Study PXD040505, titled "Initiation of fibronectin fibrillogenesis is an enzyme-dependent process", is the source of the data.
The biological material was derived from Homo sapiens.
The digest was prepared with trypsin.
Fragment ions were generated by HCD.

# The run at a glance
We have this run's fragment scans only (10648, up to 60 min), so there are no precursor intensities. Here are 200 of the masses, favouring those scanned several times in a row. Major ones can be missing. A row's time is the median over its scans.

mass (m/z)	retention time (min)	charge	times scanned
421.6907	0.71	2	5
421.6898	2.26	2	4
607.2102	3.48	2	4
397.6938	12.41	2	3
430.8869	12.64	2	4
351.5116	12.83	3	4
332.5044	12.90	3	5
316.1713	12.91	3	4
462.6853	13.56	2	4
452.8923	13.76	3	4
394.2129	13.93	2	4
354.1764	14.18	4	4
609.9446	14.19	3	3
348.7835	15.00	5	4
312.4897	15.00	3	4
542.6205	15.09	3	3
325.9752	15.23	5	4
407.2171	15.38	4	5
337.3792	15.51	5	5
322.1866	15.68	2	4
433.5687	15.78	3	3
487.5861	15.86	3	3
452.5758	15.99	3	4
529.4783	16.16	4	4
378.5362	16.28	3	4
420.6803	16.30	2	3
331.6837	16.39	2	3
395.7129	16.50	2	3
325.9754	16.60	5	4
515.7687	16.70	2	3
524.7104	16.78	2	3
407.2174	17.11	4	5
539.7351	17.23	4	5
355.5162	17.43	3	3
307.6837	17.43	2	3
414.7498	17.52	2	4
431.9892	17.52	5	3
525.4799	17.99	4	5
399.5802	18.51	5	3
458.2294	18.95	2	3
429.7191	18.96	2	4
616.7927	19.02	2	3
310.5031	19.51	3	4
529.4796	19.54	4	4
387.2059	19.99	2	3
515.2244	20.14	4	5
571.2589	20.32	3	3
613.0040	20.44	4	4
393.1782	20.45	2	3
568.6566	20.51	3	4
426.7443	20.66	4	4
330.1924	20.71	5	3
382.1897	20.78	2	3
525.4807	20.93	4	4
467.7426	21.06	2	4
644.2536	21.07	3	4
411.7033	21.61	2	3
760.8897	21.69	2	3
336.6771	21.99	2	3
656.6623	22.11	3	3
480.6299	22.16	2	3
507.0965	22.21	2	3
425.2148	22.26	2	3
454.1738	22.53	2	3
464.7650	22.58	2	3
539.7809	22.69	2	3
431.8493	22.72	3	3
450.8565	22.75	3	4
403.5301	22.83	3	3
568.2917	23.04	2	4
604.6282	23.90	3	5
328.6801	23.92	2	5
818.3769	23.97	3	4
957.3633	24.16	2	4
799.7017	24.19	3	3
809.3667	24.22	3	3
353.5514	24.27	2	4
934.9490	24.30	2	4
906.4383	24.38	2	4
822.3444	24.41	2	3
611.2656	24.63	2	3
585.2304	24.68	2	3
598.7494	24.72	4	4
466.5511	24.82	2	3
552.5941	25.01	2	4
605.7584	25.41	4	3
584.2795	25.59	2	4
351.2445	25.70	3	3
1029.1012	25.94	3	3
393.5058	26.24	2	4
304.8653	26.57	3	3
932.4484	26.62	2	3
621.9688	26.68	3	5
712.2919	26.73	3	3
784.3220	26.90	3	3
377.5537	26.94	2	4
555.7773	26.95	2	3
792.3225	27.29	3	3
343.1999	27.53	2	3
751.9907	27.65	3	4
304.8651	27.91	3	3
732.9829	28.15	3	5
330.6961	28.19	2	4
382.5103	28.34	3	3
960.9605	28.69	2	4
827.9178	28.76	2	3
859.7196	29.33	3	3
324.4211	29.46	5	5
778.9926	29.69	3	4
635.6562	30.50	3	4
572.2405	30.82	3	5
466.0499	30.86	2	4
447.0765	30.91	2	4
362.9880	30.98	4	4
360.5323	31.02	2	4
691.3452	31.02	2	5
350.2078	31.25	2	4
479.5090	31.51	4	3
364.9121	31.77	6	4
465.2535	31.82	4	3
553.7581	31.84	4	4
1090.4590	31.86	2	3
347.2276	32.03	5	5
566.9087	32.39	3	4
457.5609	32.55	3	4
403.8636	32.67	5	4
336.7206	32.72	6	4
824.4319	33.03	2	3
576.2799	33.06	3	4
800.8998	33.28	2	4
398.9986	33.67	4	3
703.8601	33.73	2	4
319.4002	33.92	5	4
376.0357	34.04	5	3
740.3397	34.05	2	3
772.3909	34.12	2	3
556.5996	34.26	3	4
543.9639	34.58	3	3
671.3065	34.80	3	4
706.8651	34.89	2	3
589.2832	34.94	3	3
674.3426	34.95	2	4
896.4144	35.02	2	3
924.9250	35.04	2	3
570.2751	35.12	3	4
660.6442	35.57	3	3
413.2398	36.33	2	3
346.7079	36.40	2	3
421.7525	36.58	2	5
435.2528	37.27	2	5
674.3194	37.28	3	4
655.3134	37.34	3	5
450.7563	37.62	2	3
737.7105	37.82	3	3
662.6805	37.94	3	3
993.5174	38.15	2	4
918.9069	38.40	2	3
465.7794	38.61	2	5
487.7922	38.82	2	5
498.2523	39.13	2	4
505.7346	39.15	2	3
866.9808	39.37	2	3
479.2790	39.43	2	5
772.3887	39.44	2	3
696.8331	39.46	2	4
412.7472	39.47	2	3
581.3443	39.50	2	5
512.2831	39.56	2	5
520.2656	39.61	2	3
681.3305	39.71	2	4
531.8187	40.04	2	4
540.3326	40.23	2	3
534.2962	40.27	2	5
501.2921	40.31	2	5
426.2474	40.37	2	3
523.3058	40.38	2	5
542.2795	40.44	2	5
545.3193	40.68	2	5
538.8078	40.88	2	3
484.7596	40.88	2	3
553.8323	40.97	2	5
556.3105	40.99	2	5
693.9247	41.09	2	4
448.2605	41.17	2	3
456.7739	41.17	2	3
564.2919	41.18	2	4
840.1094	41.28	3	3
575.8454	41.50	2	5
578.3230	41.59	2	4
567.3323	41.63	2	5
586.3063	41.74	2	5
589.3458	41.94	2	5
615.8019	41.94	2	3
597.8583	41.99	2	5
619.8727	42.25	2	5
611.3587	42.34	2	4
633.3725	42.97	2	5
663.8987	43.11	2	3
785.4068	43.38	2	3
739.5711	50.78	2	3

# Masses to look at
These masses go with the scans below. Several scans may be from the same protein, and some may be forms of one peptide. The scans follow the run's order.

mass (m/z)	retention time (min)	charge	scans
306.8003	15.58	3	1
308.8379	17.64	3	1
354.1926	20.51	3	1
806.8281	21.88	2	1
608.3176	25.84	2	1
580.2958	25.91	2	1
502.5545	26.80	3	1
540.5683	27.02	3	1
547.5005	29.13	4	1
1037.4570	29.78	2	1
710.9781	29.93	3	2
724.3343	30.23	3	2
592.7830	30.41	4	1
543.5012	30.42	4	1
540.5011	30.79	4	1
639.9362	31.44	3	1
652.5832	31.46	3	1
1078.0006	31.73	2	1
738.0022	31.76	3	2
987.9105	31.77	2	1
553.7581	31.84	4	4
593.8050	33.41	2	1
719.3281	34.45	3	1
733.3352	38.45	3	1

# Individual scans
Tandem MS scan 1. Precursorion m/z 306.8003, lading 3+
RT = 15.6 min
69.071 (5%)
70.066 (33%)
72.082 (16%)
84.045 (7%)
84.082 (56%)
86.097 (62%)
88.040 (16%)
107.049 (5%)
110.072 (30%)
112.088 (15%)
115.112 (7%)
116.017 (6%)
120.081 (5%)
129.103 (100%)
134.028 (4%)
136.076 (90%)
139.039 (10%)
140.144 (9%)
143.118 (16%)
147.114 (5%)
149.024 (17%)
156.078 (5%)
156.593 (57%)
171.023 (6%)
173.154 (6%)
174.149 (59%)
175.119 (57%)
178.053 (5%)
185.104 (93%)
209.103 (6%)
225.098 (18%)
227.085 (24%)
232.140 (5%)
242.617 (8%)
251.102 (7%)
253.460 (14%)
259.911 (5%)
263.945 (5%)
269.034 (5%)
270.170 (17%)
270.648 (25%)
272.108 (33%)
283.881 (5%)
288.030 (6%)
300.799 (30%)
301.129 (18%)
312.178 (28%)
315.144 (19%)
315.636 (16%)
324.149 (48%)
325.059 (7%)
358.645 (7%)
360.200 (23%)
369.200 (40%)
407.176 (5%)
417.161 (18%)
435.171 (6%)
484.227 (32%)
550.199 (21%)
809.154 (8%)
Putative peptide: C[Pyro-carbamidomethyl]KYDGHR [65%]
Assigned peaks:
y(1) +R	175.119
y(2) +H	312.178
y(2)++	156.593
y(3) +G	369.200
y(3)++	185.104
y(4) +D	484.227
y(4)++	242.617
y(5)++ +Y	324.149
b(2) +C[Pyro-carbamidomethyl]K	272.108
b(3) +Y	435.171
b(4) +D	550.199
y(5)-H2O++	315.144
y(5)-NH3++	315.636
b(3)-H2O	417.161
a(1)	116.017
a(3)	407.176
prec-H2O+++	300.799
prec-NH3+++	301.129
imm. K-NH3	84.082
imm. D	88.040
imm. H	110.072
imm. R-NH3	112.088
imm. Y	136.076

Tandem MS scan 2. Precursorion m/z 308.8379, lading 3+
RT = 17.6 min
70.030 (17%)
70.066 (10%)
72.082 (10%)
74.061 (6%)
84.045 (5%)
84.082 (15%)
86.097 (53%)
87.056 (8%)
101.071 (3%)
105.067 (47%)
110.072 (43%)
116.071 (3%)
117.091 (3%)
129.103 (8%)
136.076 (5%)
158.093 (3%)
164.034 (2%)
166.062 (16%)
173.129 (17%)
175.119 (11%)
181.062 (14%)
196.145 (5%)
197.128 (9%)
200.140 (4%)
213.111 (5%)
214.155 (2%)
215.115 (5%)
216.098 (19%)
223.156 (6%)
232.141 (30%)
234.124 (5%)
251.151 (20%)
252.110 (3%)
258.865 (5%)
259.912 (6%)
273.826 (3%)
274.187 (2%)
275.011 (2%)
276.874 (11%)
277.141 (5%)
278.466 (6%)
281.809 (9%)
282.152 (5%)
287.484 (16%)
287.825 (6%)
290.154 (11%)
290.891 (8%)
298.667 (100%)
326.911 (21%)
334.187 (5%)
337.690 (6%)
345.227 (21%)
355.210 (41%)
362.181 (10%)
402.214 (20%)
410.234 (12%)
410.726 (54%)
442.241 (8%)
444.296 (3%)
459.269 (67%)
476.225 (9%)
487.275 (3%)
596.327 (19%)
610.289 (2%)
Putative peptide: SQIHNLGR [99%]
Assigned peaks:
y(1) +R	175.119
y(2) +G	232.141
y(3) +L	345.227
y(4) +N	459.269
y(5) +H	596.327
y(5)++	298.667
y(6)++ +I	355.210
b(2) +SQ	216.098
y(1)-NH3	158.093
y(2)-NH3	215.115
y(4)-NH3	442.241
y(5)-NH3++	290.154
y(7)-NH3++	410.726
internal IH-CO	223.156
internal IH	251.151
internal HN	252.110
imm. Q-NH3	84.045
imm. L/I	86.097
imm. N	87.056
imm. Q	101.071
imm. H	110.072

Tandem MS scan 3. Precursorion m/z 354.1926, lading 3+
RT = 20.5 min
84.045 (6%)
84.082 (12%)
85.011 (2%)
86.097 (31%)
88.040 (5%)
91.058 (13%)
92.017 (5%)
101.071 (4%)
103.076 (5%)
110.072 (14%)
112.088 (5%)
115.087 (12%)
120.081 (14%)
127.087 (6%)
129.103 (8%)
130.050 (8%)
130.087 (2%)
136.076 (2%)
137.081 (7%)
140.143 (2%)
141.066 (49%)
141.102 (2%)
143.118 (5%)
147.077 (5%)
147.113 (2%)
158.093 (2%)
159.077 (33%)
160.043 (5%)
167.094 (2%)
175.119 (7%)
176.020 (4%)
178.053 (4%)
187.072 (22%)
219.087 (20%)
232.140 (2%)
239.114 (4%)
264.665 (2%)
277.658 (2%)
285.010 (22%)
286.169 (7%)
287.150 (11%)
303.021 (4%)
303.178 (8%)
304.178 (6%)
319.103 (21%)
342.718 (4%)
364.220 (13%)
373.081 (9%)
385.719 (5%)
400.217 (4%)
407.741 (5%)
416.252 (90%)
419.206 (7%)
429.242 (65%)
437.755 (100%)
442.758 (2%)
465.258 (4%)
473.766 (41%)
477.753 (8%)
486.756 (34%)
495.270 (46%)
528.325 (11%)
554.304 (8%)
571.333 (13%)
Putative peptide: ADFRPK[Carbamyl]AGR [85%]
Assigned peaks:
y(1) +R	175.119
y(2) +G	232.140
y(3) +A	303.178
y(5) +PK[Carbamyl]	571.333
y(5)++	286.169
y(6)++ +R	364.220
y(7)++ +F	437.755
y(8)++ +D	495.270
b(2) +AD	187.072
y(1)-NH3	158.093
y(5)-NH3	554.304
y(5)-NH3++	277.658
y(7)-NH3++	429.242
y(8)-NH3++	486.756
a(2)	159.077
internal FR	304.178
internal DFR	419.206
imm. D	88.040
imm. R-NH3	112.088
imm. F	120.081

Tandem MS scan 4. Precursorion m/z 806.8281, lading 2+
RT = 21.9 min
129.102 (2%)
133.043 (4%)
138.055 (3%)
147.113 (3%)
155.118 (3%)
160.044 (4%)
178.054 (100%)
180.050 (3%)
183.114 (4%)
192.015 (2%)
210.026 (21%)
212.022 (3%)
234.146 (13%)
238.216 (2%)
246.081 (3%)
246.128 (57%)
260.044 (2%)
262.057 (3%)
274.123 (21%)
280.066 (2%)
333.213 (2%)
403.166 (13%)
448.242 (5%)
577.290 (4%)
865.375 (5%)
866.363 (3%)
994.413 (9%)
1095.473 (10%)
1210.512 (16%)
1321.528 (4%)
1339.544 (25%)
Putative peptide: C[Carbamidomethyl]LEDTEC[Carbamidomethyl]QEDVSK [99%]
Assigned peaks:
y(1) +K	147.113
y(2) +S	234.146
y(3) +V	333.213
y(4) +D	448.242
y(5) +E	577.290
y(7) +C[Carbamidomethyl]Q	865.375
y(8) +E	994.413
y(9) +T	1095.473
y(10) +D	1210.512
y(11) +E	1339.544
b(2) +C[Carbamidomethyl]L	274.123
b(3) +E	403.166
y(1)-H2O	129.102
y(11)-H2O	1321.528
a(1)	133.043
a(2)	246.128

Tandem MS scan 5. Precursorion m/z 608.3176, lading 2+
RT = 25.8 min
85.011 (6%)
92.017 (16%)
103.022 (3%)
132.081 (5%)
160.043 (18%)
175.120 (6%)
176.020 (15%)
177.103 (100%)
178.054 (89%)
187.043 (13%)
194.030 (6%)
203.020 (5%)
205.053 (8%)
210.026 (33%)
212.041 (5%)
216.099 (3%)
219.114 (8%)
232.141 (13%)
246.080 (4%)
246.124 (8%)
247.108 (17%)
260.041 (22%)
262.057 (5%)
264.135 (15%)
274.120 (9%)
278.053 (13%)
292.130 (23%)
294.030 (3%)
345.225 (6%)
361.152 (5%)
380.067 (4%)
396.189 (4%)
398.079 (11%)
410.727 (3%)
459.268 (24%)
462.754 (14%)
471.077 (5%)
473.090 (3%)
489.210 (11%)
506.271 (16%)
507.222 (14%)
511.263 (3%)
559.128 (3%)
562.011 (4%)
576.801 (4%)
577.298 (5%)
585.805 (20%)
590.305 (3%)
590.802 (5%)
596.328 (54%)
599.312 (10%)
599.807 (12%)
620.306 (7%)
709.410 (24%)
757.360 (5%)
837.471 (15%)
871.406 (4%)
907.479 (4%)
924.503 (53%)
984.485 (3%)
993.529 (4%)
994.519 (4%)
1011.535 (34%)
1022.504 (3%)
Compared with scan 2, this peptide measures about 291.13 Da heavier. Shared peaks include scan 2's y(1), y(2), y(3), y(4) and y(5). Shifted by that mass: that scan's b(2) to 507.222 (b(4) here).
Putative peptide: [Carbamidomethyl]-FSSQIHNLGR [85%]
Assigned peaks:
y(1) +R	175.120
y(2) +G	232.141
y(3) +L	345.225
y(4) +N	459.268
y(5) +H	596.328
y(6) +I	709.410
y(7) +Q	837.471
y(8) +S	924.503
y(8)++	462.754
y(9) +S	1011.535
y(9)++	506.271
b(2) +[Carbamidomethyl]-FS	292.130
b(4) +SQ	507.222
b(5) +I	620.306
b(6) +H	757.360
b(7) +N	871.406
b(8) +L	984.485
y(7)-NH3++	410.727
y(8)-NH3	907.479
y(9)-H2O	993.529
b(2)-H2O	274.120
b(3)-H2O	361.152
b(4)-H2O	489.210
a(1)	177.103
a(2)	264.135
prec-H2O++	599.312
prec-NH3++	599.807
internal SQ	216.099

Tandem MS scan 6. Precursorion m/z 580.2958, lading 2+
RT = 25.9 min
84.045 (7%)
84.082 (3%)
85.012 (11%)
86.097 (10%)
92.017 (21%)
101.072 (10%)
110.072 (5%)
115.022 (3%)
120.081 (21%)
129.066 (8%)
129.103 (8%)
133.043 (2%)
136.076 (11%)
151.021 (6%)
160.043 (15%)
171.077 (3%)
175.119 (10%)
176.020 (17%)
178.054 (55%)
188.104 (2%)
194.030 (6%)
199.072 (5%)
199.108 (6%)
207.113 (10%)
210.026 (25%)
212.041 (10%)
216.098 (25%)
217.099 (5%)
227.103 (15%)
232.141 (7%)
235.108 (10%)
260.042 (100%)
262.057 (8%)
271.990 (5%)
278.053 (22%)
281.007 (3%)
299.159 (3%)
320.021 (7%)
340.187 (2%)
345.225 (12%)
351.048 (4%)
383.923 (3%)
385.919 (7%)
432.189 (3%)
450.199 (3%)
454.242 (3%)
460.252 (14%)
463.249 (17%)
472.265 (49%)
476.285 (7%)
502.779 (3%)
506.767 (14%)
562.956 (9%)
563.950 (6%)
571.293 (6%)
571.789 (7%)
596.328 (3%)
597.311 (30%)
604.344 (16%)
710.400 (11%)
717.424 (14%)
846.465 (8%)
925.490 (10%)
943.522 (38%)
Compared with scan 5, the neutral mass is about 56.04 Da lighter. The peaks in common include scan 5's y(1), y(2) and y(3).
Putative peptide: FSSQIHN[Deamidated]LGR [99%]
Assigned peaks:
y(1) +R	175.119
y(2) +G	232.141
y(3) +L	345.225
y(4) +N[Deamidated]	460.252
y(5) +H	597.311
y(5)++	299.159
y(6) +I	710.400
y(8) +SQ	925.490
y(8)++	463.249
y(9)++ +S	506.767
b(2) +FS	235.108
b(4) +SQ	450.199
y(8)-H2O++	454.242
b(2)-H2O	217.099
b(4)-H2O	432.189
a(2)	207.113
prec-H2O++	571.293
prec-NH3++	571.789
imm. Q-NH3	84.045
imm. L/I	86.097
imm. Q	101.072
imm. H	110.072
imm. F	120.081

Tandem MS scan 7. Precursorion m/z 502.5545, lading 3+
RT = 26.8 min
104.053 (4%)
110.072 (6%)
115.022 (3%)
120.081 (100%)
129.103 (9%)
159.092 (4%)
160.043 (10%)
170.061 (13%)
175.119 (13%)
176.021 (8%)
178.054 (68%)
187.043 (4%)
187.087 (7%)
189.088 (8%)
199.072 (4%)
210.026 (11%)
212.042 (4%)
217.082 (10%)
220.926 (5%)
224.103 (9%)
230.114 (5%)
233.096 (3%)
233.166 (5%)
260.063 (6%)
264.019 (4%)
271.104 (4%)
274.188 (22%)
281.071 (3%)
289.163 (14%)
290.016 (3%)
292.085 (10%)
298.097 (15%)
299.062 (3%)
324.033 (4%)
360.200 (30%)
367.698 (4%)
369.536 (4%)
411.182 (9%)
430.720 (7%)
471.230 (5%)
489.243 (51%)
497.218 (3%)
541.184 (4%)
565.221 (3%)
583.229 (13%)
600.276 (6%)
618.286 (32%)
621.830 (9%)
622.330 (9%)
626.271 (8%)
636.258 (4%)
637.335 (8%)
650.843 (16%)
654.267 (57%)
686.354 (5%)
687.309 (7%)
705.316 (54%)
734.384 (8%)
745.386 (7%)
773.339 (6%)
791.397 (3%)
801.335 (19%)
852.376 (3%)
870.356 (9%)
Putative peptide: C[Carbamidomethyl]HIGDAFSEEANR [99%]
Assigned peaks:
y(1) +R	175.119
y(2) +N	289.163
y(3) +A	360.200
y(4) +E	489.243
y(5) +E	618.286
y(6) +S	705.316
b(2) +C[Carbamidomethyl]H	298.097
b(3) +I	411.182
b(5) +GD	583.229
b(6) +A	654.267
b(7) +F	801.335
y(4)-H2O	471.230
y(5)-H2O	600.276
y(6)-H2O	687.309
b(5)-H2O	565.221
b(6)-H2O	636.258
b(8)-H2O	870.356
a(6)	626.271
a(7)	773.339
internal SE-CO	189.088
internal SE-H2O	199.072
internal SE	217.082
imm. H	110.072
imm. F	120.081

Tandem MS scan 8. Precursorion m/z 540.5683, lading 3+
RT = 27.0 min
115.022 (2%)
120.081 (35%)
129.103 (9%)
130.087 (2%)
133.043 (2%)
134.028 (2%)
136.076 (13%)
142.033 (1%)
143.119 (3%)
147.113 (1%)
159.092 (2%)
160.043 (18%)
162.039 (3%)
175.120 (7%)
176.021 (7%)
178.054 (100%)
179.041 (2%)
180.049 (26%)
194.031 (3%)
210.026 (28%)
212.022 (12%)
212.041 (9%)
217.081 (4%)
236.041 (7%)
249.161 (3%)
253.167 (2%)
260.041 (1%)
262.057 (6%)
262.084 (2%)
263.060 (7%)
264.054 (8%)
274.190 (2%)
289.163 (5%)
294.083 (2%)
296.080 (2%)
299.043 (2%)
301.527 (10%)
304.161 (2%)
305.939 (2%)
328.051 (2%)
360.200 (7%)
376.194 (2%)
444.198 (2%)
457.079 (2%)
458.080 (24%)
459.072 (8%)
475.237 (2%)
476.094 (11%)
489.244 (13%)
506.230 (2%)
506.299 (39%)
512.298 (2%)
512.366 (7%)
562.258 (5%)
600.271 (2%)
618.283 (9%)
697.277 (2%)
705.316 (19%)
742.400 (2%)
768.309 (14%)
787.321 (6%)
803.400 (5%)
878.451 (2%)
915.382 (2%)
Compared with scan 7, the neutral mass is about 114.04 Da heavier. The peaks in common include that scan's y(1), y(2), y(3), y(4), y(5) and y(6). Moved by the same mass: scan 7's b(5) to 697.277 (b(6) here), b(6) to 768.309 (b(7) here), b(7) to 915.382 (b(8) here).
Putative peptide: NC[Carbamidomethyl]HIGDAFSEEANR [99%]
Assigned peaks:
y(1) +R	175.120
y(2) +N	289.163
y(3) +A	360.200
y(4) +E	489.244
y(5) +E	618.283
y(6) +S	705.316
b(6)	697.277
b(7) +A	768.309
b(8) +F	915.382
y(5)-H2O	600.271
imm. F	120.081
imm. C(cam)	133.043

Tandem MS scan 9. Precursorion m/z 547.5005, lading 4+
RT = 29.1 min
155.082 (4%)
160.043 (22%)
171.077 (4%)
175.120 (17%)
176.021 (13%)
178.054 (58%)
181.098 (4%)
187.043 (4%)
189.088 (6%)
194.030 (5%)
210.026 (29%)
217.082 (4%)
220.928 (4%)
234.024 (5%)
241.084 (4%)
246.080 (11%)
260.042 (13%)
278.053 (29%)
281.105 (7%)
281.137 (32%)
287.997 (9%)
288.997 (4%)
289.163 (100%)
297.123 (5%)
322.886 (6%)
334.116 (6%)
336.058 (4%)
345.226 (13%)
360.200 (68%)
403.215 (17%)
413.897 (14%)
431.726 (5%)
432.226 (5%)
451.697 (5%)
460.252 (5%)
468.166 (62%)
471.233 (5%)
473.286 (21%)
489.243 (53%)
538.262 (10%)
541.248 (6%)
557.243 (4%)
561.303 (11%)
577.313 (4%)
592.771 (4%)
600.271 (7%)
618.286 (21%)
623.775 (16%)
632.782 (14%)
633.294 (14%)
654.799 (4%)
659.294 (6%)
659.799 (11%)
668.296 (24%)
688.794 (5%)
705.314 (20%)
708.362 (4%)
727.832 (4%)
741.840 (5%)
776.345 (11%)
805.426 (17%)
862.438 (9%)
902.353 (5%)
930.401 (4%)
Putative peptide: IW[Dioxidation]VHNC[Carbamidomethyl]HIGDAFSEEANR [35%]
Assigned peaks:
y(1) +R	175.120
y(2) +N	289.163
y(3) +A	360.200
y(4) +E	489.243
y(5) +E	618.286
y(6) +S	705.314
b(10)++	632.782
b(11)++ +A	668.296
b(12)++ +F	741.840
y(4)-H2O	471.233
y(5)-H2O	600.271
b(10)-H2O++	623.775
b(11)-H2O++	659.294
b(13)-H2O++	776.345

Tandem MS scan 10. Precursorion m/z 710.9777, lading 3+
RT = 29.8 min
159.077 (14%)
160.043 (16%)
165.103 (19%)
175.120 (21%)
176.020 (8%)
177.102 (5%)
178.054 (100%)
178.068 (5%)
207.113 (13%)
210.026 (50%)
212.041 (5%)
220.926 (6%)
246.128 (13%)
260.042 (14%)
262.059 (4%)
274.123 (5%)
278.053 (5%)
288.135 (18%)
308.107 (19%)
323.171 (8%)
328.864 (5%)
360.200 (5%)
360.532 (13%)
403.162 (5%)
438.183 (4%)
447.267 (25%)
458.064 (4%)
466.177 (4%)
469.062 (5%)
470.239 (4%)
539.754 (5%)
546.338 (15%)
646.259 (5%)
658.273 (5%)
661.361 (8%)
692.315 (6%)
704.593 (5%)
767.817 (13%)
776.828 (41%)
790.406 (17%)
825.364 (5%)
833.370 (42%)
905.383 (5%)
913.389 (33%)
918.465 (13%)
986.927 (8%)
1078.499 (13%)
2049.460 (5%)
Putative peptide: ASFC[Carbamidomethyl]LEDTEC[Carbamidomethyl]QEDVSK[Carbamidomethyl]R [75%]
Assigned peaks:
y(1) +R	175.120
y(3) +SK[Carbamidomethyl]	447.267
y(4) +V	546.338
y(5) +D	661.361
y(6) +E	790.406
y(7) +Q	918.465
y(8) +C[Carbamidomethyl]	1078.499
y(8)++	539.754
y(12)++	776.828
y(13)++ +L	833.370
y(14)++ +C[Carbamidomethyl]	913.389
y(15)++ +F	986.927
b(2) +AS	159.077
b(4) +FC[Carbamidomethyl]	466.177
y(12)-H2O++	767.817
b(3)-H2O	288.135
a(4)	438.183
internal C[Carbamidomethyl]L-CO	246.128
internal C[Carbamidomethyl]L	274.123
internal FC[Carbamidomethyl]	308.107
internal C[Carbamidomethyl]LE	403.162

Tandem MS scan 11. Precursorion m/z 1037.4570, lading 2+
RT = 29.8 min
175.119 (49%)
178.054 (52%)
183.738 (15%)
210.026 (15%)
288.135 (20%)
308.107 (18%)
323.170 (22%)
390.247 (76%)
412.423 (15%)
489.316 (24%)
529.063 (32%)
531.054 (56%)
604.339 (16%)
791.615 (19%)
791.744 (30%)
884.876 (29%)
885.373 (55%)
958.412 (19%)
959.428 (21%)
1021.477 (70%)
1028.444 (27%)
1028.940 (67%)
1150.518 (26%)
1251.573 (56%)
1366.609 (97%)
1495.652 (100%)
Putative peptide: ASFC[Carbamidomethyl]LEDTEC[Carbamidomethyl]QEDVSKR [99%]
Assigned peaks:
y(1) +R	175.119
y(3) +SK	390.247
y(4) +V	489.316
y(5) +D	604.339
y(8) +C[Carbamidomethyl]QE	1021.477
y(9) +E	1150.518
y(10) +T	1251.573
y(11) +D	1366.609
y(12) +E	1495.652
y(14)++ +C[Carbamidomethyl]L	884.876
y(15)++ +F	958.412
b(3)-H2O	288.135
prec-H2O++	1028.444
prec-NH3++	1028.940
internal FC[Carbamidomethyl]	308.107
y(14)++ isotope	885.373

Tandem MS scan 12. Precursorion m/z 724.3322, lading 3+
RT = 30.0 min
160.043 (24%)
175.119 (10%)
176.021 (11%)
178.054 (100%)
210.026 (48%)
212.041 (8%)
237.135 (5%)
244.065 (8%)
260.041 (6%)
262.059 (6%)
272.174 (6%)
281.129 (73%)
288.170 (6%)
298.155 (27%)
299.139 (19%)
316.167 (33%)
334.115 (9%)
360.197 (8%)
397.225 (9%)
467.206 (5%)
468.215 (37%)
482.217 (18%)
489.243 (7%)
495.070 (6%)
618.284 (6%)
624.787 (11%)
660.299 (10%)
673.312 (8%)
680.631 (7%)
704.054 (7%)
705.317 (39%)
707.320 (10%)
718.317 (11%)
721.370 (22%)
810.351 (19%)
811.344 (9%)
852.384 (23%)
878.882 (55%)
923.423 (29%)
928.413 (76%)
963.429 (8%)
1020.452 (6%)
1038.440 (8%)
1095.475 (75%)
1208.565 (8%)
Relative to scan 8, the neutral mass is about 551.29 Da heavier. The peaks in common include scan 8's y(1), y(3), y(4), y(5) and y(6).
Putative peptide: IW[Oxidation]VHNC[Carbamidomethyl]HIGDAFSEEANR [75%]
Assigned peaks:
y(1) +R	175.119
y(3) +AN	360.197
y(4) +E	489.243
y(5) +E	618.284
y(6) +S	705.317
y(7) +F	852.384
y(8) +A	923.423
y(9) +D	1038.440
y(10) +G	1095.475
y(11) +I	1208.565
y(12)++ +H	673.312
y(14)++ +NC[Carbamidomethyl]	810.351
y(15)++ +H	878.882
y(16)++ +V	928.413
b(2) +IW[Oxidation]	316.167
b(7)	963.429
b(7)++	482.217
b(10)++ +IGD	624.787
b(11)++ +A	660.299
y(9)-H2O	1020.452
b(2)-H2O	298.155
b(3)-H2O	397.225
a(2)	288.170
internal VH	237.135

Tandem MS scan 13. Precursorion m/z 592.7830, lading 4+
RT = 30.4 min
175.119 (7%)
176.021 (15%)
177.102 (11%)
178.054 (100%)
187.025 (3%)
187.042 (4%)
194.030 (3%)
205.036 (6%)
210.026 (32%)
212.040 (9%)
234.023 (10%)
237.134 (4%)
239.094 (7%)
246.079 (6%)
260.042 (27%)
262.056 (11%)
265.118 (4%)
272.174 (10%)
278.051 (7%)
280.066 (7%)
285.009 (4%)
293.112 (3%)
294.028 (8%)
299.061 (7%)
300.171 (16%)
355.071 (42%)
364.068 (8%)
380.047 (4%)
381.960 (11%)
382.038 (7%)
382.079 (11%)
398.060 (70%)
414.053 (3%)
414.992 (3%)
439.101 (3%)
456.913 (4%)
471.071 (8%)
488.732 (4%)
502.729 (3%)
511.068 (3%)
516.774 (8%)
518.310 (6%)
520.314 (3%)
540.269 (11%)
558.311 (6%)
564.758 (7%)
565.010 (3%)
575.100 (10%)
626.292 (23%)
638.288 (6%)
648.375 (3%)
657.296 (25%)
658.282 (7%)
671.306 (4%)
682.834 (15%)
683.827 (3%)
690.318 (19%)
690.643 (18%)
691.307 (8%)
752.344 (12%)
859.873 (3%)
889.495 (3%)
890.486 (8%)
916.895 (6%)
Putative peptide: IWVHNC[Carbamidomethyl]H[Carbamidomethyl]IGDAFSEEANRR [70%]; else IWVH[Carbamidomethyl]NC[Carbamidomethyl]HIGDAFSEEANRR [20%]
The doubt is over which residue is modified.
Assigned peaks under the best match:
y(1) +R	175.119
y(9)++	540.269
y(11)++ +GD	626.292
y(12)++ +I	682.834
y(14)++ +C[Carbamidomethyl]H[Carbamidomethyl]	859.873
y(15)++ +N	916.895
y(16)+++ +H	657.296
y(17)+++ +V	690.318
y(18)+++ +W	752.344
b(2) +IW	300.171
b(7)++	502.729
a(2)	272.174

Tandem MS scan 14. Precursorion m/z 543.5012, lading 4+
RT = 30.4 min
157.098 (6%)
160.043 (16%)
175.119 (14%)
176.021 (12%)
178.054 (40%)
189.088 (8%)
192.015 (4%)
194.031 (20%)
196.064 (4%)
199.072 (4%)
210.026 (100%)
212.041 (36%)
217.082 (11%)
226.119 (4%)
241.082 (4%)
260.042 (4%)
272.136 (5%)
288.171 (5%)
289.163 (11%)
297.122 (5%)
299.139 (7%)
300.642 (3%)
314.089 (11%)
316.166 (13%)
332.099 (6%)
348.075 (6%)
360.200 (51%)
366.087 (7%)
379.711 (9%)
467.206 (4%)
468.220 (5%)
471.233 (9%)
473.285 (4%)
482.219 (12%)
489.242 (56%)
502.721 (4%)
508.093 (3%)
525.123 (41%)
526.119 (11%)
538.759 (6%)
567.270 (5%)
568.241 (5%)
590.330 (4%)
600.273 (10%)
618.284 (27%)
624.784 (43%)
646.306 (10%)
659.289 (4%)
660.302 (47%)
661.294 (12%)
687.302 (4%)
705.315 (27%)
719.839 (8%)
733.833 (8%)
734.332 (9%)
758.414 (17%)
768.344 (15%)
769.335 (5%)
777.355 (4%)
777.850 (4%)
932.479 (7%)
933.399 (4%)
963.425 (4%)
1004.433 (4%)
Compared with scan 8, this peptide measures about 551.29 Da heavier. Recurring here: that scan's y(1), y(2), y(3), y(4), y(5) and y(6).
Putative peptide: IW[Oxidation]VHNC[Carbamidomethyl]HIGDAFSEEANR [75%]
Assigned peaks:
y(1) +R	175.119
y(2) +N	289.163
y(3) +A	360.200
y(4) +E	489.242
y(5) +E	618.284
y(6) +S	705.315
b(2) +IW[Oxidation]	316.166
b(7)	963.425
b(7)++	482.219
b(8)++ +I	538.759
b(9)++ +G	567.270
b(10)++ +D	624.784
b(11)++ +A	660.302
b(12)++ +F	733.833
b(13)++ +S	777.355
y(2)-NH3	272.136
y(4)-H2O	471.233
y(5)-H2O	600.273
y(5)-H2O++	300.642
y(6)-H2O	687.302
b(13)-H2O++	768.344
b(16)-NH3++	933.399
a(2)	288.171
internal SE-CO	189.088
internal SE-H2O	199.072
internal SE	217.082
b(12)++ isotope	734.332
b(13)++ isotope	777.850

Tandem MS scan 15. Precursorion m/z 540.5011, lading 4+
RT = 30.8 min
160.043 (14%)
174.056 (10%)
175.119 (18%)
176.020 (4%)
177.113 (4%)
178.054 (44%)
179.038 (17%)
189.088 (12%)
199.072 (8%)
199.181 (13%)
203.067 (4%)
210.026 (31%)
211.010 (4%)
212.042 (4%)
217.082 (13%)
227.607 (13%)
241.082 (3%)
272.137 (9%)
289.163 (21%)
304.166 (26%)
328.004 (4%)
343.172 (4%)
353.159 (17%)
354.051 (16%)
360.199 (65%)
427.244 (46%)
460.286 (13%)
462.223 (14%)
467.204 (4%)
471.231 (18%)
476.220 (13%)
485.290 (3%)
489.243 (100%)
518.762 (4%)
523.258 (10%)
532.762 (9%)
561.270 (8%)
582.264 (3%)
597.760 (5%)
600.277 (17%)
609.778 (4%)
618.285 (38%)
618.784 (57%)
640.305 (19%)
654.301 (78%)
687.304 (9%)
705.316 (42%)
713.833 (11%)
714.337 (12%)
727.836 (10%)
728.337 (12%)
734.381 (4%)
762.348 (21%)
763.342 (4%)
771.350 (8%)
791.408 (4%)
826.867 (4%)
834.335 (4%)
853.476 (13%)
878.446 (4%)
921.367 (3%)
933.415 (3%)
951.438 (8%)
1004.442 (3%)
Relative to scan 8, this peptide measures about 539.29 Da heavier. Shared peaks include that scan's y(1), y(2), y(3), y(4), y(5) and y(6).
Putative peptide: IW[Trp->Kynurenin]VHNC[Carbamidomethyl]HIGDAFSEEANR [85%]
Assigned peaks:
y(1) +R	175.119
y(2) +N	289.163
y(3) +A	360.199
y(4) +E	489.243
y(5) +E	618.285
y(6) +S	705.316
y(6)++	353.159
b(2) +IW[Trp->Kynurenin]	304.166
b(7)	951.438
b(7)++	476.220
b(8)++ +I	532.762
b(9)++ +G	561.270
b(10)++ +D	618.784
b(11)++ +A	654.301
b(12)++ +F	727.836
b(13)++ +S	771.350
y(2)-NH3	272.137
y(3)-NH3	343.172
y(4)-H2O	471.231
y(5)-H2O	600.277
y(6)-H2O	687.304
b(7)-H2O	933.415
b(10)-H2O++	609.778
b(13)-H2O++	762.348
b(14)-H2O++	826.867
internal SE-CO	189.088
internal SE-H2O	199.072
internal SE	217.082
b(12)++ isotope	728.337

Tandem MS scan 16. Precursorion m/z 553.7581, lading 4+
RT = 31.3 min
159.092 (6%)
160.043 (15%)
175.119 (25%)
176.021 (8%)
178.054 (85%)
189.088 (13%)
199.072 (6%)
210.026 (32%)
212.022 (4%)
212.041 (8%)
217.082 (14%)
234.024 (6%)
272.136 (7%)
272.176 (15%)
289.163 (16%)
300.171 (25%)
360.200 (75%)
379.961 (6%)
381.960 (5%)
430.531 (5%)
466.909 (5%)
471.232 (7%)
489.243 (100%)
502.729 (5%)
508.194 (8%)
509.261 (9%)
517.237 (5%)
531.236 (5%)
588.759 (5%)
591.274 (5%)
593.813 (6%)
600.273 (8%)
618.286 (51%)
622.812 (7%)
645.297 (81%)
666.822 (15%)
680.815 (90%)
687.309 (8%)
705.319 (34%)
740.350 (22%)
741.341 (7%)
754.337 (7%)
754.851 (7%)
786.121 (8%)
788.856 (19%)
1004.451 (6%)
Putative peptide: IWVHNC[Carbamidomethyl]H[Carbamidomethyl]IGDAFSEEANR [35%]; else IWVH[Carbamidomethyl]NC[Carbamidomethyl]HIGDAFSEEANR [35%]; else [Carbamidomethyl]-IWVHNC[Carbamidomethyl]HIGDAFSEEANR [5%]
The doubt is over which residue is modified.
Assigned peaks under the best match:
y(1) +R	175.119
y(2) +N	289.163
y(3) +A	360.200
y(4) +E	489.243
y(5) +E	618.286
y(6) +S	705.319
b(2) +IW	300.171
b(7)	1004.451
b(7)++	502.729
b(10)++ +IGD	645.297
b(10)+++	430.531
b(11)++ +A	680.815
y(2)-NH3	272.136
y(4)-H2O	471.232
y(5)-H2O	600.273
y(6)-H2O	687.309
b(13)-H2O++	788.856
a(2)	272.176
internal SE-CO	189.088
internal SE-H2O	199.072
internal SE	217.082
imm. W	159.092

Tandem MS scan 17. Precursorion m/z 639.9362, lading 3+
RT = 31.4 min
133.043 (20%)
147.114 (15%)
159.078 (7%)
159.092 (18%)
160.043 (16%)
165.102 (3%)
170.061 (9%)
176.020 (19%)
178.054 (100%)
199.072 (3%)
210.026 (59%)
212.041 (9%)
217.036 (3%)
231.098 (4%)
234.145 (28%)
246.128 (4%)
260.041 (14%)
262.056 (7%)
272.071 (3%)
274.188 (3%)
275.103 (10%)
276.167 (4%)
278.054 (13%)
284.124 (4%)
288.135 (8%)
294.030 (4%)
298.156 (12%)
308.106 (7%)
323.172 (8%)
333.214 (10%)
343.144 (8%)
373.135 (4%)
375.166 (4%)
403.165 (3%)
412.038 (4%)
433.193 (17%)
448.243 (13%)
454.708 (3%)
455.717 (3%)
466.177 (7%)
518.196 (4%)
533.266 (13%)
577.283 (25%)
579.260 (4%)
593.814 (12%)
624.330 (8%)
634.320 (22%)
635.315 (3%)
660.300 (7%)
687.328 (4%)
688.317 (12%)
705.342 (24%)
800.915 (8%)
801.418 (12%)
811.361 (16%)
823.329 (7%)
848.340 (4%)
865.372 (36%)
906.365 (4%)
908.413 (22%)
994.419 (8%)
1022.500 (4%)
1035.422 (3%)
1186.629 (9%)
Against scan 4, the neutral mass is about 305.15 Da heavier. The peaks in common include that scan's y(1), y(2), y(3), y(4), y(5), y(7) and y(8). Moved by the same mass: that scan's b(2) to 579.260 (b(5) here).
Putative peptide: ASFC[Carbamidomethyl]LEDTEC[Carbamidomethyl]QEDVSK [99%]
Assigned peaks:
y(1) +K	147.114
y(2) +S	234.145
y(3) +V	333.214
y(4) +D	448.243
y(5) +E	577.283
y(6) +Q	705.342
y(7) +C[Carbamidomethyl]	865.372
y(7)++	433.193
y(8) +E	994.419
b(2) +AS	159.078
b(4) +FC[Carbamidomethyl]	466.177
b(5) +L	579.260
b(7) +ED	823.329
y(6)-H2O	687.328
y(6)-NH3	688.317
y(7)-NH3	848.340
b(3)-H2O	288.135
b(8)-H2O	906.365
b(9)-H2O	1035.422
internal QED	373.135
internal C[Carbamidomethyl]LE	403.165
internal C[Carbamidomethyl]LED	518.196
imm. C(cam)	133.043

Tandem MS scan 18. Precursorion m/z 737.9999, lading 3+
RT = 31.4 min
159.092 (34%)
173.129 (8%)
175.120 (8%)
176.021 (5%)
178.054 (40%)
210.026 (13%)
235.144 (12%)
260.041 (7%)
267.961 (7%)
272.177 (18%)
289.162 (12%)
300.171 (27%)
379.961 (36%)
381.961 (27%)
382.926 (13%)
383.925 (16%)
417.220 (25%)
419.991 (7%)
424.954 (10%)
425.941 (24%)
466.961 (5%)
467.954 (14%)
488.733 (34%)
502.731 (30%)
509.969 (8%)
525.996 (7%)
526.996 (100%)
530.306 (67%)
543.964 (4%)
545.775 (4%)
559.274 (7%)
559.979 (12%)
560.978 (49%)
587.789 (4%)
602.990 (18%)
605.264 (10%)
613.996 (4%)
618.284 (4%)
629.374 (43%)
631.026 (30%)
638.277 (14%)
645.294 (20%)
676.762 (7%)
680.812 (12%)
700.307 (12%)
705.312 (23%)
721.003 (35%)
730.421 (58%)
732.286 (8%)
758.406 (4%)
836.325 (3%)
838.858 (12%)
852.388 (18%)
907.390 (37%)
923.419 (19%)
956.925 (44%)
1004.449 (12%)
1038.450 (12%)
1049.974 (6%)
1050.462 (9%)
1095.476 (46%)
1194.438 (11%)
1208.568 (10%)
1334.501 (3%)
Putative peptide: IWVHNC[Carbamidomethyl]H[Carbamidomethyl]IGDAFSEEANR [35%]
Assigned peaks:
y(1) +R	175.120
y(2) +N	289.162
y(5) +EEA	618.284
y(6) +S	705.312
y(7) +F	852.388
y(8) +A	923.419
y(9) +D	1038.450
y(10) +G	1095.476
y(11) +I	1208.568
y(14)++ +NC[Carbamidomethyl]H[Carbamidomethyl]	838.858
y(15)++ +H	907.390
y(15)+++	605.264
y(16)++ +V	956.925
y(17)++ +W	1049.974
y(17)+++	700.307
b(2) +IW	300.171
b(7)	1004.449
b(7)++	502.731
b(8)++ +I	559.274
b(9)++ +G	587.789
b(10)++ +D	645.294
b(11)++ +A	680.812
a(2)	272.177
imm. W	159.092

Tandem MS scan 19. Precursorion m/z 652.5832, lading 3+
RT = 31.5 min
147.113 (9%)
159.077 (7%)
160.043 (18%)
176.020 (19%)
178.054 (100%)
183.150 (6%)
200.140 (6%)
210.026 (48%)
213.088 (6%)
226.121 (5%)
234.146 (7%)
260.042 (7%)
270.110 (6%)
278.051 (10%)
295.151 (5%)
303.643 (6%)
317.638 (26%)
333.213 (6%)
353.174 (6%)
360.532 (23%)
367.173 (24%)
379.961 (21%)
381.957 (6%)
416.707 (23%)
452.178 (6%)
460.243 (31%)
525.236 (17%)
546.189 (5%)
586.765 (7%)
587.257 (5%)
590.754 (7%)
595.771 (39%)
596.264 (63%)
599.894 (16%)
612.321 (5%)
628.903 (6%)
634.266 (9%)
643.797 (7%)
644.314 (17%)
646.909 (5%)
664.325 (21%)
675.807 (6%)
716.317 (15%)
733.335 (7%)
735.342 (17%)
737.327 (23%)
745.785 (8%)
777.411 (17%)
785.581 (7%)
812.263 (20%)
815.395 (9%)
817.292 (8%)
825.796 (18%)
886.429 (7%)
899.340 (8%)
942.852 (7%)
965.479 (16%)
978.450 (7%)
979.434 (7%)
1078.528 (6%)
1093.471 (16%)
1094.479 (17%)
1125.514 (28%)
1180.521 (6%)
Putative peptide: ASFC[Carbamidomethyl]LEDTEC[Carbamidomethyl]QEDVSK with a calcium ion in place of two protons (+37.947 Da); the site is not settled [40%]
Assigned peaks:
y(1) +K	147.113
y(2) +S	234.146
y(3) +V	333.213
y(6)++ +QED	353.174
y(12)++	745.785
y(13)++ +C[Carbamidomethyl]	825.796
y(14)++ +F	899.340
y(14)+++	599.894
y(15)++ +S	942.852
y(15)+++	628.903
b(2) +AS	159.077
y(13)-NH3++	817.292
prec-NH3+++	646.909

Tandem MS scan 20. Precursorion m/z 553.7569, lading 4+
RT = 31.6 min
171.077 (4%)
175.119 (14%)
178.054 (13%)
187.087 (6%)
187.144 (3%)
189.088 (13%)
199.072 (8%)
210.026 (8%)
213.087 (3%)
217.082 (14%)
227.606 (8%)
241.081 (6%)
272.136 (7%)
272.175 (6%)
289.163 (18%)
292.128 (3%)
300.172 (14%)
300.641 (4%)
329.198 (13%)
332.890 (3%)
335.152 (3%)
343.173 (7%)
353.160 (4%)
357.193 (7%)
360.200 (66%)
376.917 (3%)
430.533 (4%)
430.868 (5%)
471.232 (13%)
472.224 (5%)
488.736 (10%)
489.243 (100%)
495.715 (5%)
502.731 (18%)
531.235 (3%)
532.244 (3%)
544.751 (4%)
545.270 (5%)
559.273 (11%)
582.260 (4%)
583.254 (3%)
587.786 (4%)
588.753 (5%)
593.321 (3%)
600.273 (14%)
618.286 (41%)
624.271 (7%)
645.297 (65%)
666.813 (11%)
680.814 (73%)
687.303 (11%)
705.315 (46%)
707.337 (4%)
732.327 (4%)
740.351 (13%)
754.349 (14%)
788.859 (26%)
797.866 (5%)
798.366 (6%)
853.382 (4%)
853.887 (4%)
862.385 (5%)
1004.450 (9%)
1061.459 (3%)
Putative peptide: IWVH[Carbamidomethyl]NC[Carbamidomethyl]HIGDAFSEEANR [40%]; else [Carbamidomethyl]-IWVHNC[Carbamidomethyl]HIGDAFSEEANR [20%]; else IWVHNC[Carbamidomethyl]H[Carbamidomethyl]IGDAFSEEANR [5%]
The doubt is over which residue is modified.
Assigned peaks under the best match:
y(1) +R	175.119
y(2) +N	289.163
y(3) +A	360.200
y(4) +E	489.243
y(5) +E	618.286
y(6) +S	705.315
y(6)++	353.160
b(2) +IW	300.172
b(4) +VH[Carbamidomethyl]	593.321
b(7) +NC[Carbamidomethyl]H	1004.450
b(7)++	502.731
b(8)++ +I	559.273
b(9)++ +G	587.786
b(10)++ +D	645.297
b(10)+++	430.533
b(11)++ +A	680.814
b(12)++ +F	754.349
b(13)++ +S	797.866
b(13)+++	532.244
b(14)++ +E	862.385
y(2)-NH3	272.136
y(3)-NH3	343.173
y(4)-H2O	471.232
y(5)-H2O	600.273
y(5)-H2O++	300.641
y(6)-H2O	687.303
b(13)-H2O++	788.859
b(14)-H2O++	853.382
a(2)	272.175
internal SE-CO	189.088
internal SE-H2O	199.072
internal SE	217.082
b(10)+++ isotope	430.868
b(13)++ isotope	798.366
b(14)-H2O++ isotope	853.887

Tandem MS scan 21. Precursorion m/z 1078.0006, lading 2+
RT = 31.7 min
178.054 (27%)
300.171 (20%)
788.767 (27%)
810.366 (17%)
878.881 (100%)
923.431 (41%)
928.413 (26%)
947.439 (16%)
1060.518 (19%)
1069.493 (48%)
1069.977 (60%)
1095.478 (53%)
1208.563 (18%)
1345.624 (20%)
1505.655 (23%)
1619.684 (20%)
Putative peptide: IWVHNC[Carbamidomethyl]HIGDAFSEEANR [90%]
Assigned peaks:
y(8)	923.431
y(10) +GD	1095.478
y(11) +I	1208.563
y(12) +H	1345.624
y(13) +C[Carbamidomethyl]	1505.655
y(14) +N	1619.684
y(15)++ +H	878.881
y(16)++ +V	928.413
b(2) +IW	300.171
b(6)	810.366
b(7) +H	947.439
b(8) +I	1060.518
prec-NH3++	1069.493

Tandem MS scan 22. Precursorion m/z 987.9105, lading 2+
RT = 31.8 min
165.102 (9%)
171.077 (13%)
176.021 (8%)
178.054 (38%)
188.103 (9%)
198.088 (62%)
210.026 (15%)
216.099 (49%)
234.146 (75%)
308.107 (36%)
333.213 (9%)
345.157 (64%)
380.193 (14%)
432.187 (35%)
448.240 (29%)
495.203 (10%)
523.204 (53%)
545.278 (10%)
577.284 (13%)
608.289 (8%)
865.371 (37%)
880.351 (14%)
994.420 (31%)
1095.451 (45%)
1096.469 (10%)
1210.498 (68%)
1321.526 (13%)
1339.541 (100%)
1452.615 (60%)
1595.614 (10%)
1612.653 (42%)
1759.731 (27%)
Relative to scan 17, the neutral mass is about 57.02 Da heavier. Recurring here: scan 17's y(2), y(3), y(4), y(5), y(7) and y(8). Shifted by that mass: that scan's b(2) to 216.099, b(4) to 523.204, b(7) to 880.351.
Putative peptide: [Carbamidomethyl]-ASFC[Carbamidomethyl]LEDTEC[Carbamidomethyl]QEDVSK [70%]
Assigned peaks:
y(2) +SK	234.146
y(3) +V	333.213
y(4) +D	448.240
y(5) +E	577.284
y(7) +C[Carbamidomethyl]Q	865.371
y(8) +E	994.420
y(9) +T	1095.451
y(10) +D	1210.498
y(11) +E	1339.541
y(12) +L	1452.615
y(13) +C[Carbamidomethyl]	1612.653
y(14) +F	1759.731
b(2) +[Carbamidomethyl]-AS	216.099
b(4) +FC[Carbamidomethyl]	523.204
b(7) +LED	880.351
y(11)-H2O	1321.526
y(13)-NH3	1595.614
b(2)-H2O	198.088
b(3)-H2O	345.157
a(2)	188.103
a(4)	495.203
internal FC[Carbamidomethyl]	308.107

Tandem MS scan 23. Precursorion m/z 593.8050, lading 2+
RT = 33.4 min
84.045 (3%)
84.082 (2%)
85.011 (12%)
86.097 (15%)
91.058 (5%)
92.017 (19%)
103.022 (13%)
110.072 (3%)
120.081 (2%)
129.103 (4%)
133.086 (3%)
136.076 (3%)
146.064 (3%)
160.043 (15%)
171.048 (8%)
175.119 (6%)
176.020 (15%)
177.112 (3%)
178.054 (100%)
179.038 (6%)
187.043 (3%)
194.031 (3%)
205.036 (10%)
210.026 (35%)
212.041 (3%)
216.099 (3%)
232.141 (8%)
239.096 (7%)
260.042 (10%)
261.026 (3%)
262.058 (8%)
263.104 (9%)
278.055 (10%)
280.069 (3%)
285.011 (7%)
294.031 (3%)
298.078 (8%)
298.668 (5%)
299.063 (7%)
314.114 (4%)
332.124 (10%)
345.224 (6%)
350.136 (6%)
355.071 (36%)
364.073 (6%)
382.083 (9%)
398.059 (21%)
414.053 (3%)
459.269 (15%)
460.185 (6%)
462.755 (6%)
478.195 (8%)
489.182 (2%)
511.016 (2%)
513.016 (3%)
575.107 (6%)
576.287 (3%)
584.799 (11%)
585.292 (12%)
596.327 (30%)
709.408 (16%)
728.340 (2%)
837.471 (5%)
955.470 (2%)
Against scan 5, the neutral mass is about 29.03 Da lighter. Shared peaks include scan 5's y(1), y(2), y(3), y(4), y(5), y(6), y(7) and y(8)++. Shifted by that mass: that scan's b(2) to 263.104, b(4) to 478.195, b(6) to 728.340, b(8) to 955.470.
Putative peptide: [Formyl]-FSSQIHNLGR [85%]
Assigned peaks:
y(1) +R	175.119
y(2) +G	232.141
y(3) +L	345.224
y(4) +N	459.269
y(5) +H	596.327
y(5)++	298.668
y(6) +I	709.408
y(7) +Q	837.471
y(8)++ +S	462.755
b(2) +[Formyl]-FS	263.104
b(3) +S	350.136
b(4) +Q	478.195
b(6) +IH	728.340
b(8) +NL	955.470
b(3)-H2O	332.124
b(4)-H2O	460.185
prec-H2O++	584.799
prec-NH3++	585.292
imm. Q-NH3	84.045
imm. L/I	86.097
imm. H	110.072
imm. F	120.081

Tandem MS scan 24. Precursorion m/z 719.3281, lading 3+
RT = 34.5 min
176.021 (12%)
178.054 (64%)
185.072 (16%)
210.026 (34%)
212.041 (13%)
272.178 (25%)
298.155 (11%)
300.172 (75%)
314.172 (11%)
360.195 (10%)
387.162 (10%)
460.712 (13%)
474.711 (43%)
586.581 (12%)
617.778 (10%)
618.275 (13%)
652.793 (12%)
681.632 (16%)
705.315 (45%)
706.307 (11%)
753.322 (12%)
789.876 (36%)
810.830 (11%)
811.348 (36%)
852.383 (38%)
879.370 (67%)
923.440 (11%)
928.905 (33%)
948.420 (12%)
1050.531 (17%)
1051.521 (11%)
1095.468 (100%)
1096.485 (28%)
Against scan 21, the neutral mass is about 0.98 Da heavier. The peaks in common include scan 21's b(2) and y(10). Shifted by that mass, divided by the ion's charge: scan 21's b(6) to 811.348, b(7) to 948.420, y(15)++ to 879.370, y(16)++ to 928.905.
Putative peptide: IWVHN[Deamidated]C[Carbamidomethyl]HIGDAFSEEANR [98%]
Assigned peaks:
y(3) +ANR	360.195
y(5) +EE	618.275
y(6) +S	705.315
y(7) +F	852.383
y(10) +GDA	1095.468
y(13)++ +C[Carbamidomethyl]HI	753.322
y(14)++ +N[Deamidated]	810.830
y(15)++ +H	879.370
y(15)+++	586.581
y(16)++ +V	928.905
y(17)+++ +W	681.632
b(2) +IW	300.172
b(6)	811.348
b(7) +H	948.420
b(7)++	474.711
b(11)++	652.793
a(2)	272.178

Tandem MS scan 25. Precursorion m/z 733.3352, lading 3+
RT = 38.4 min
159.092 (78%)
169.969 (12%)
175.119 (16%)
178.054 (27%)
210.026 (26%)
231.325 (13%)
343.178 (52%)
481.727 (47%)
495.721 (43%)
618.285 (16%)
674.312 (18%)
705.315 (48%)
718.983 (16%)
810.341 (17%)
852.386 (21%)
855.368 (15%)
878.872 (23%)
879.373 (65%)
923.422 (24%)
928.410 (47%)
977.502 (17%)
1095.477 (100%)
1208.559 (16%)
Against scan 21, the neutral mass is about 43.00 Da heavier. Recurring here: scan 21's y(8), y(10), y(11), y(15)++ and y(16)++.
Putative peptide: [Carbamyl]-IWVHNC[Carbamidomethyl]HIGDAFSEEANR [80%]
Assigned peaks:
y(1) +R	175.119
y(5)	618.285
y(6) +S	705.315
y(7) +F	852.386
y(8) +A	923.422
y(10) +GD	1095.477
y(11) +I	1208.559
y(14)++ +NC[Carbamidomethyl]H	810.341
y(15)++ +H	878.872
y(16)++ +V	928.410
b(2) +[Carbamyl]-IW	343.178
b(7)++	495.721
b(14)++	855.368
imm. W	159.092

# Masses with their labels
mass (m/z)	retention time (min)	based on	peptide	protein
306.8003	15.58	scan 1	C[Pyro-carbamidomethyl]KYDGHR (uncertain)	LOXL3 (or a close relative), if the peptide is right
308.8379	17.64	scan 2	SQIHNLGR	LOXL3
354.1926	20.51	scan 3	ADFRPK[Carbamyl]AGR	LOXL3
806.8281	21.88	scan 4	C[Carbamidomethyl]LEDTEC[Carbamidomethyl]QEDVSK	LOXL3
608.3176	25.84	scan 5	[Carbamidomethyl]-FSSQIHNLGR	LOXL3
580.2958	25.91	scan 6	FSSQIHN[Deamidated]LGR	LOXL3
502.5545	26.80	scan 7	C[Carbamidomethyl]HIGDAFSEEANR	LOXL3
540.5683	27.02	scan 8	NC[Carbamidomethyl]HIGDAFSEEANR	LOXL3
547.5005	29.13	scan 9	IW[Dioxidation]VHNC[Carbamidomethyl]HIGDAFSEEANR (only a guess)	LOXL3, if the peptide is right
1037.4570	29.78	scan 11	ASFC[Carbamidomethyl]LEDTEC[Carbamidomethyl]QEDVSKR	LOXL3
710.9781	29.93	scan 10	ASFC[Carbamidomethyl]LEDTEC[Carbamidomethyl]QEDVSK[Carbamidomethyl]R (uncertain)	LOXL3, if the peptide is right
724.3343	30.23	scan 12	IW[Oxidation]VHNC[Carbamidomethyl]HIGDAFSEEANR (uncertain)	LOXL3, if the peptide is right
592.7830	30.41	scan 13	IWVHNC[Carbamidomethyl]H[Carbamidomethyl]IGDAFSEEANRR (site uncertain)	LOXL3
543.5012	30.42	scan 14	IW[Oxidation]VHNC[Carbamidomethyl]HIGDAFSEEANR (uncertain)	LOXL3, if the peptide is right
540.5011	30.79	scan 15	IW[Trp->Kynurenin]VHNC[Carbamidomethyl]HIGDAFSEEANR	LOXL3
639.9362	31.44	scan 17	ASFC[Carbamidomethyl]LEDTEC[Carbamidomethyl]QEDVSK	LOXL3
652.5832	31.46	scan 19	ASFC[Carbamidomethyl]LEDTEC[Carbamidomethyl]QEDVSK with a calcium ion in place of two protons (+37.947 Da); the site is not settled (only a guess)	LOXL3, if the peptide is right
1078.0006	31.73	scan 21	IWVHNC[Carbamidomethyl]HIGDAFSEEANR	LOXL3
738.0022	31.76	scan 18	IWVHNC[Carbamidomethyl]H[Carbamidomethyl]IGDAFSEEANR (only a guess)	LOXL3, if the peptide is right
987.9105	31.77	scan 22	[Carbamidomethyl]-ASFC[Carbamidomethyl]LEDTEC[Carbamidomethyl]QEDVSK (uncertain)	LOXL3, if the peptide is right
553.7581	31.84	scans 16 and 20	IWVH[Carbamidomethyl]NC[Carbamidomethyl]HIGDAFSEEANR (only a guess)	LOXL3, if the peptide is right
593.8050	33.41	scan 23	[Formyl]-FSSQIHNLGR	LOXL3
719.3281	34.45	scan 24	IWVHN[Deamidated]C[Carbamidomethyl]HIGDAFSEEANR	LOXL3
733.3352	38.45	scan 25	[Carbamyl]-IWVHNC[Carbamidomethyl]HIGDAFSEEANR (uncertain)	LOXL3, if the peptide is right

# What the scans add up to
- Scans 2, 3, 4, 5, 6, 7, 8, 11, 13, 15, 17, 21, 23 and 24: 10 peptides of Lysyl oxidase homolog 3 (LOXL3, P58215). These scans cover residues 580-598, 635-651 and 722-740 of its 753 residues. Scans 1, 9, 10, 12, 14, 16, 18, 19, 20, 22 and 25 may belong here too.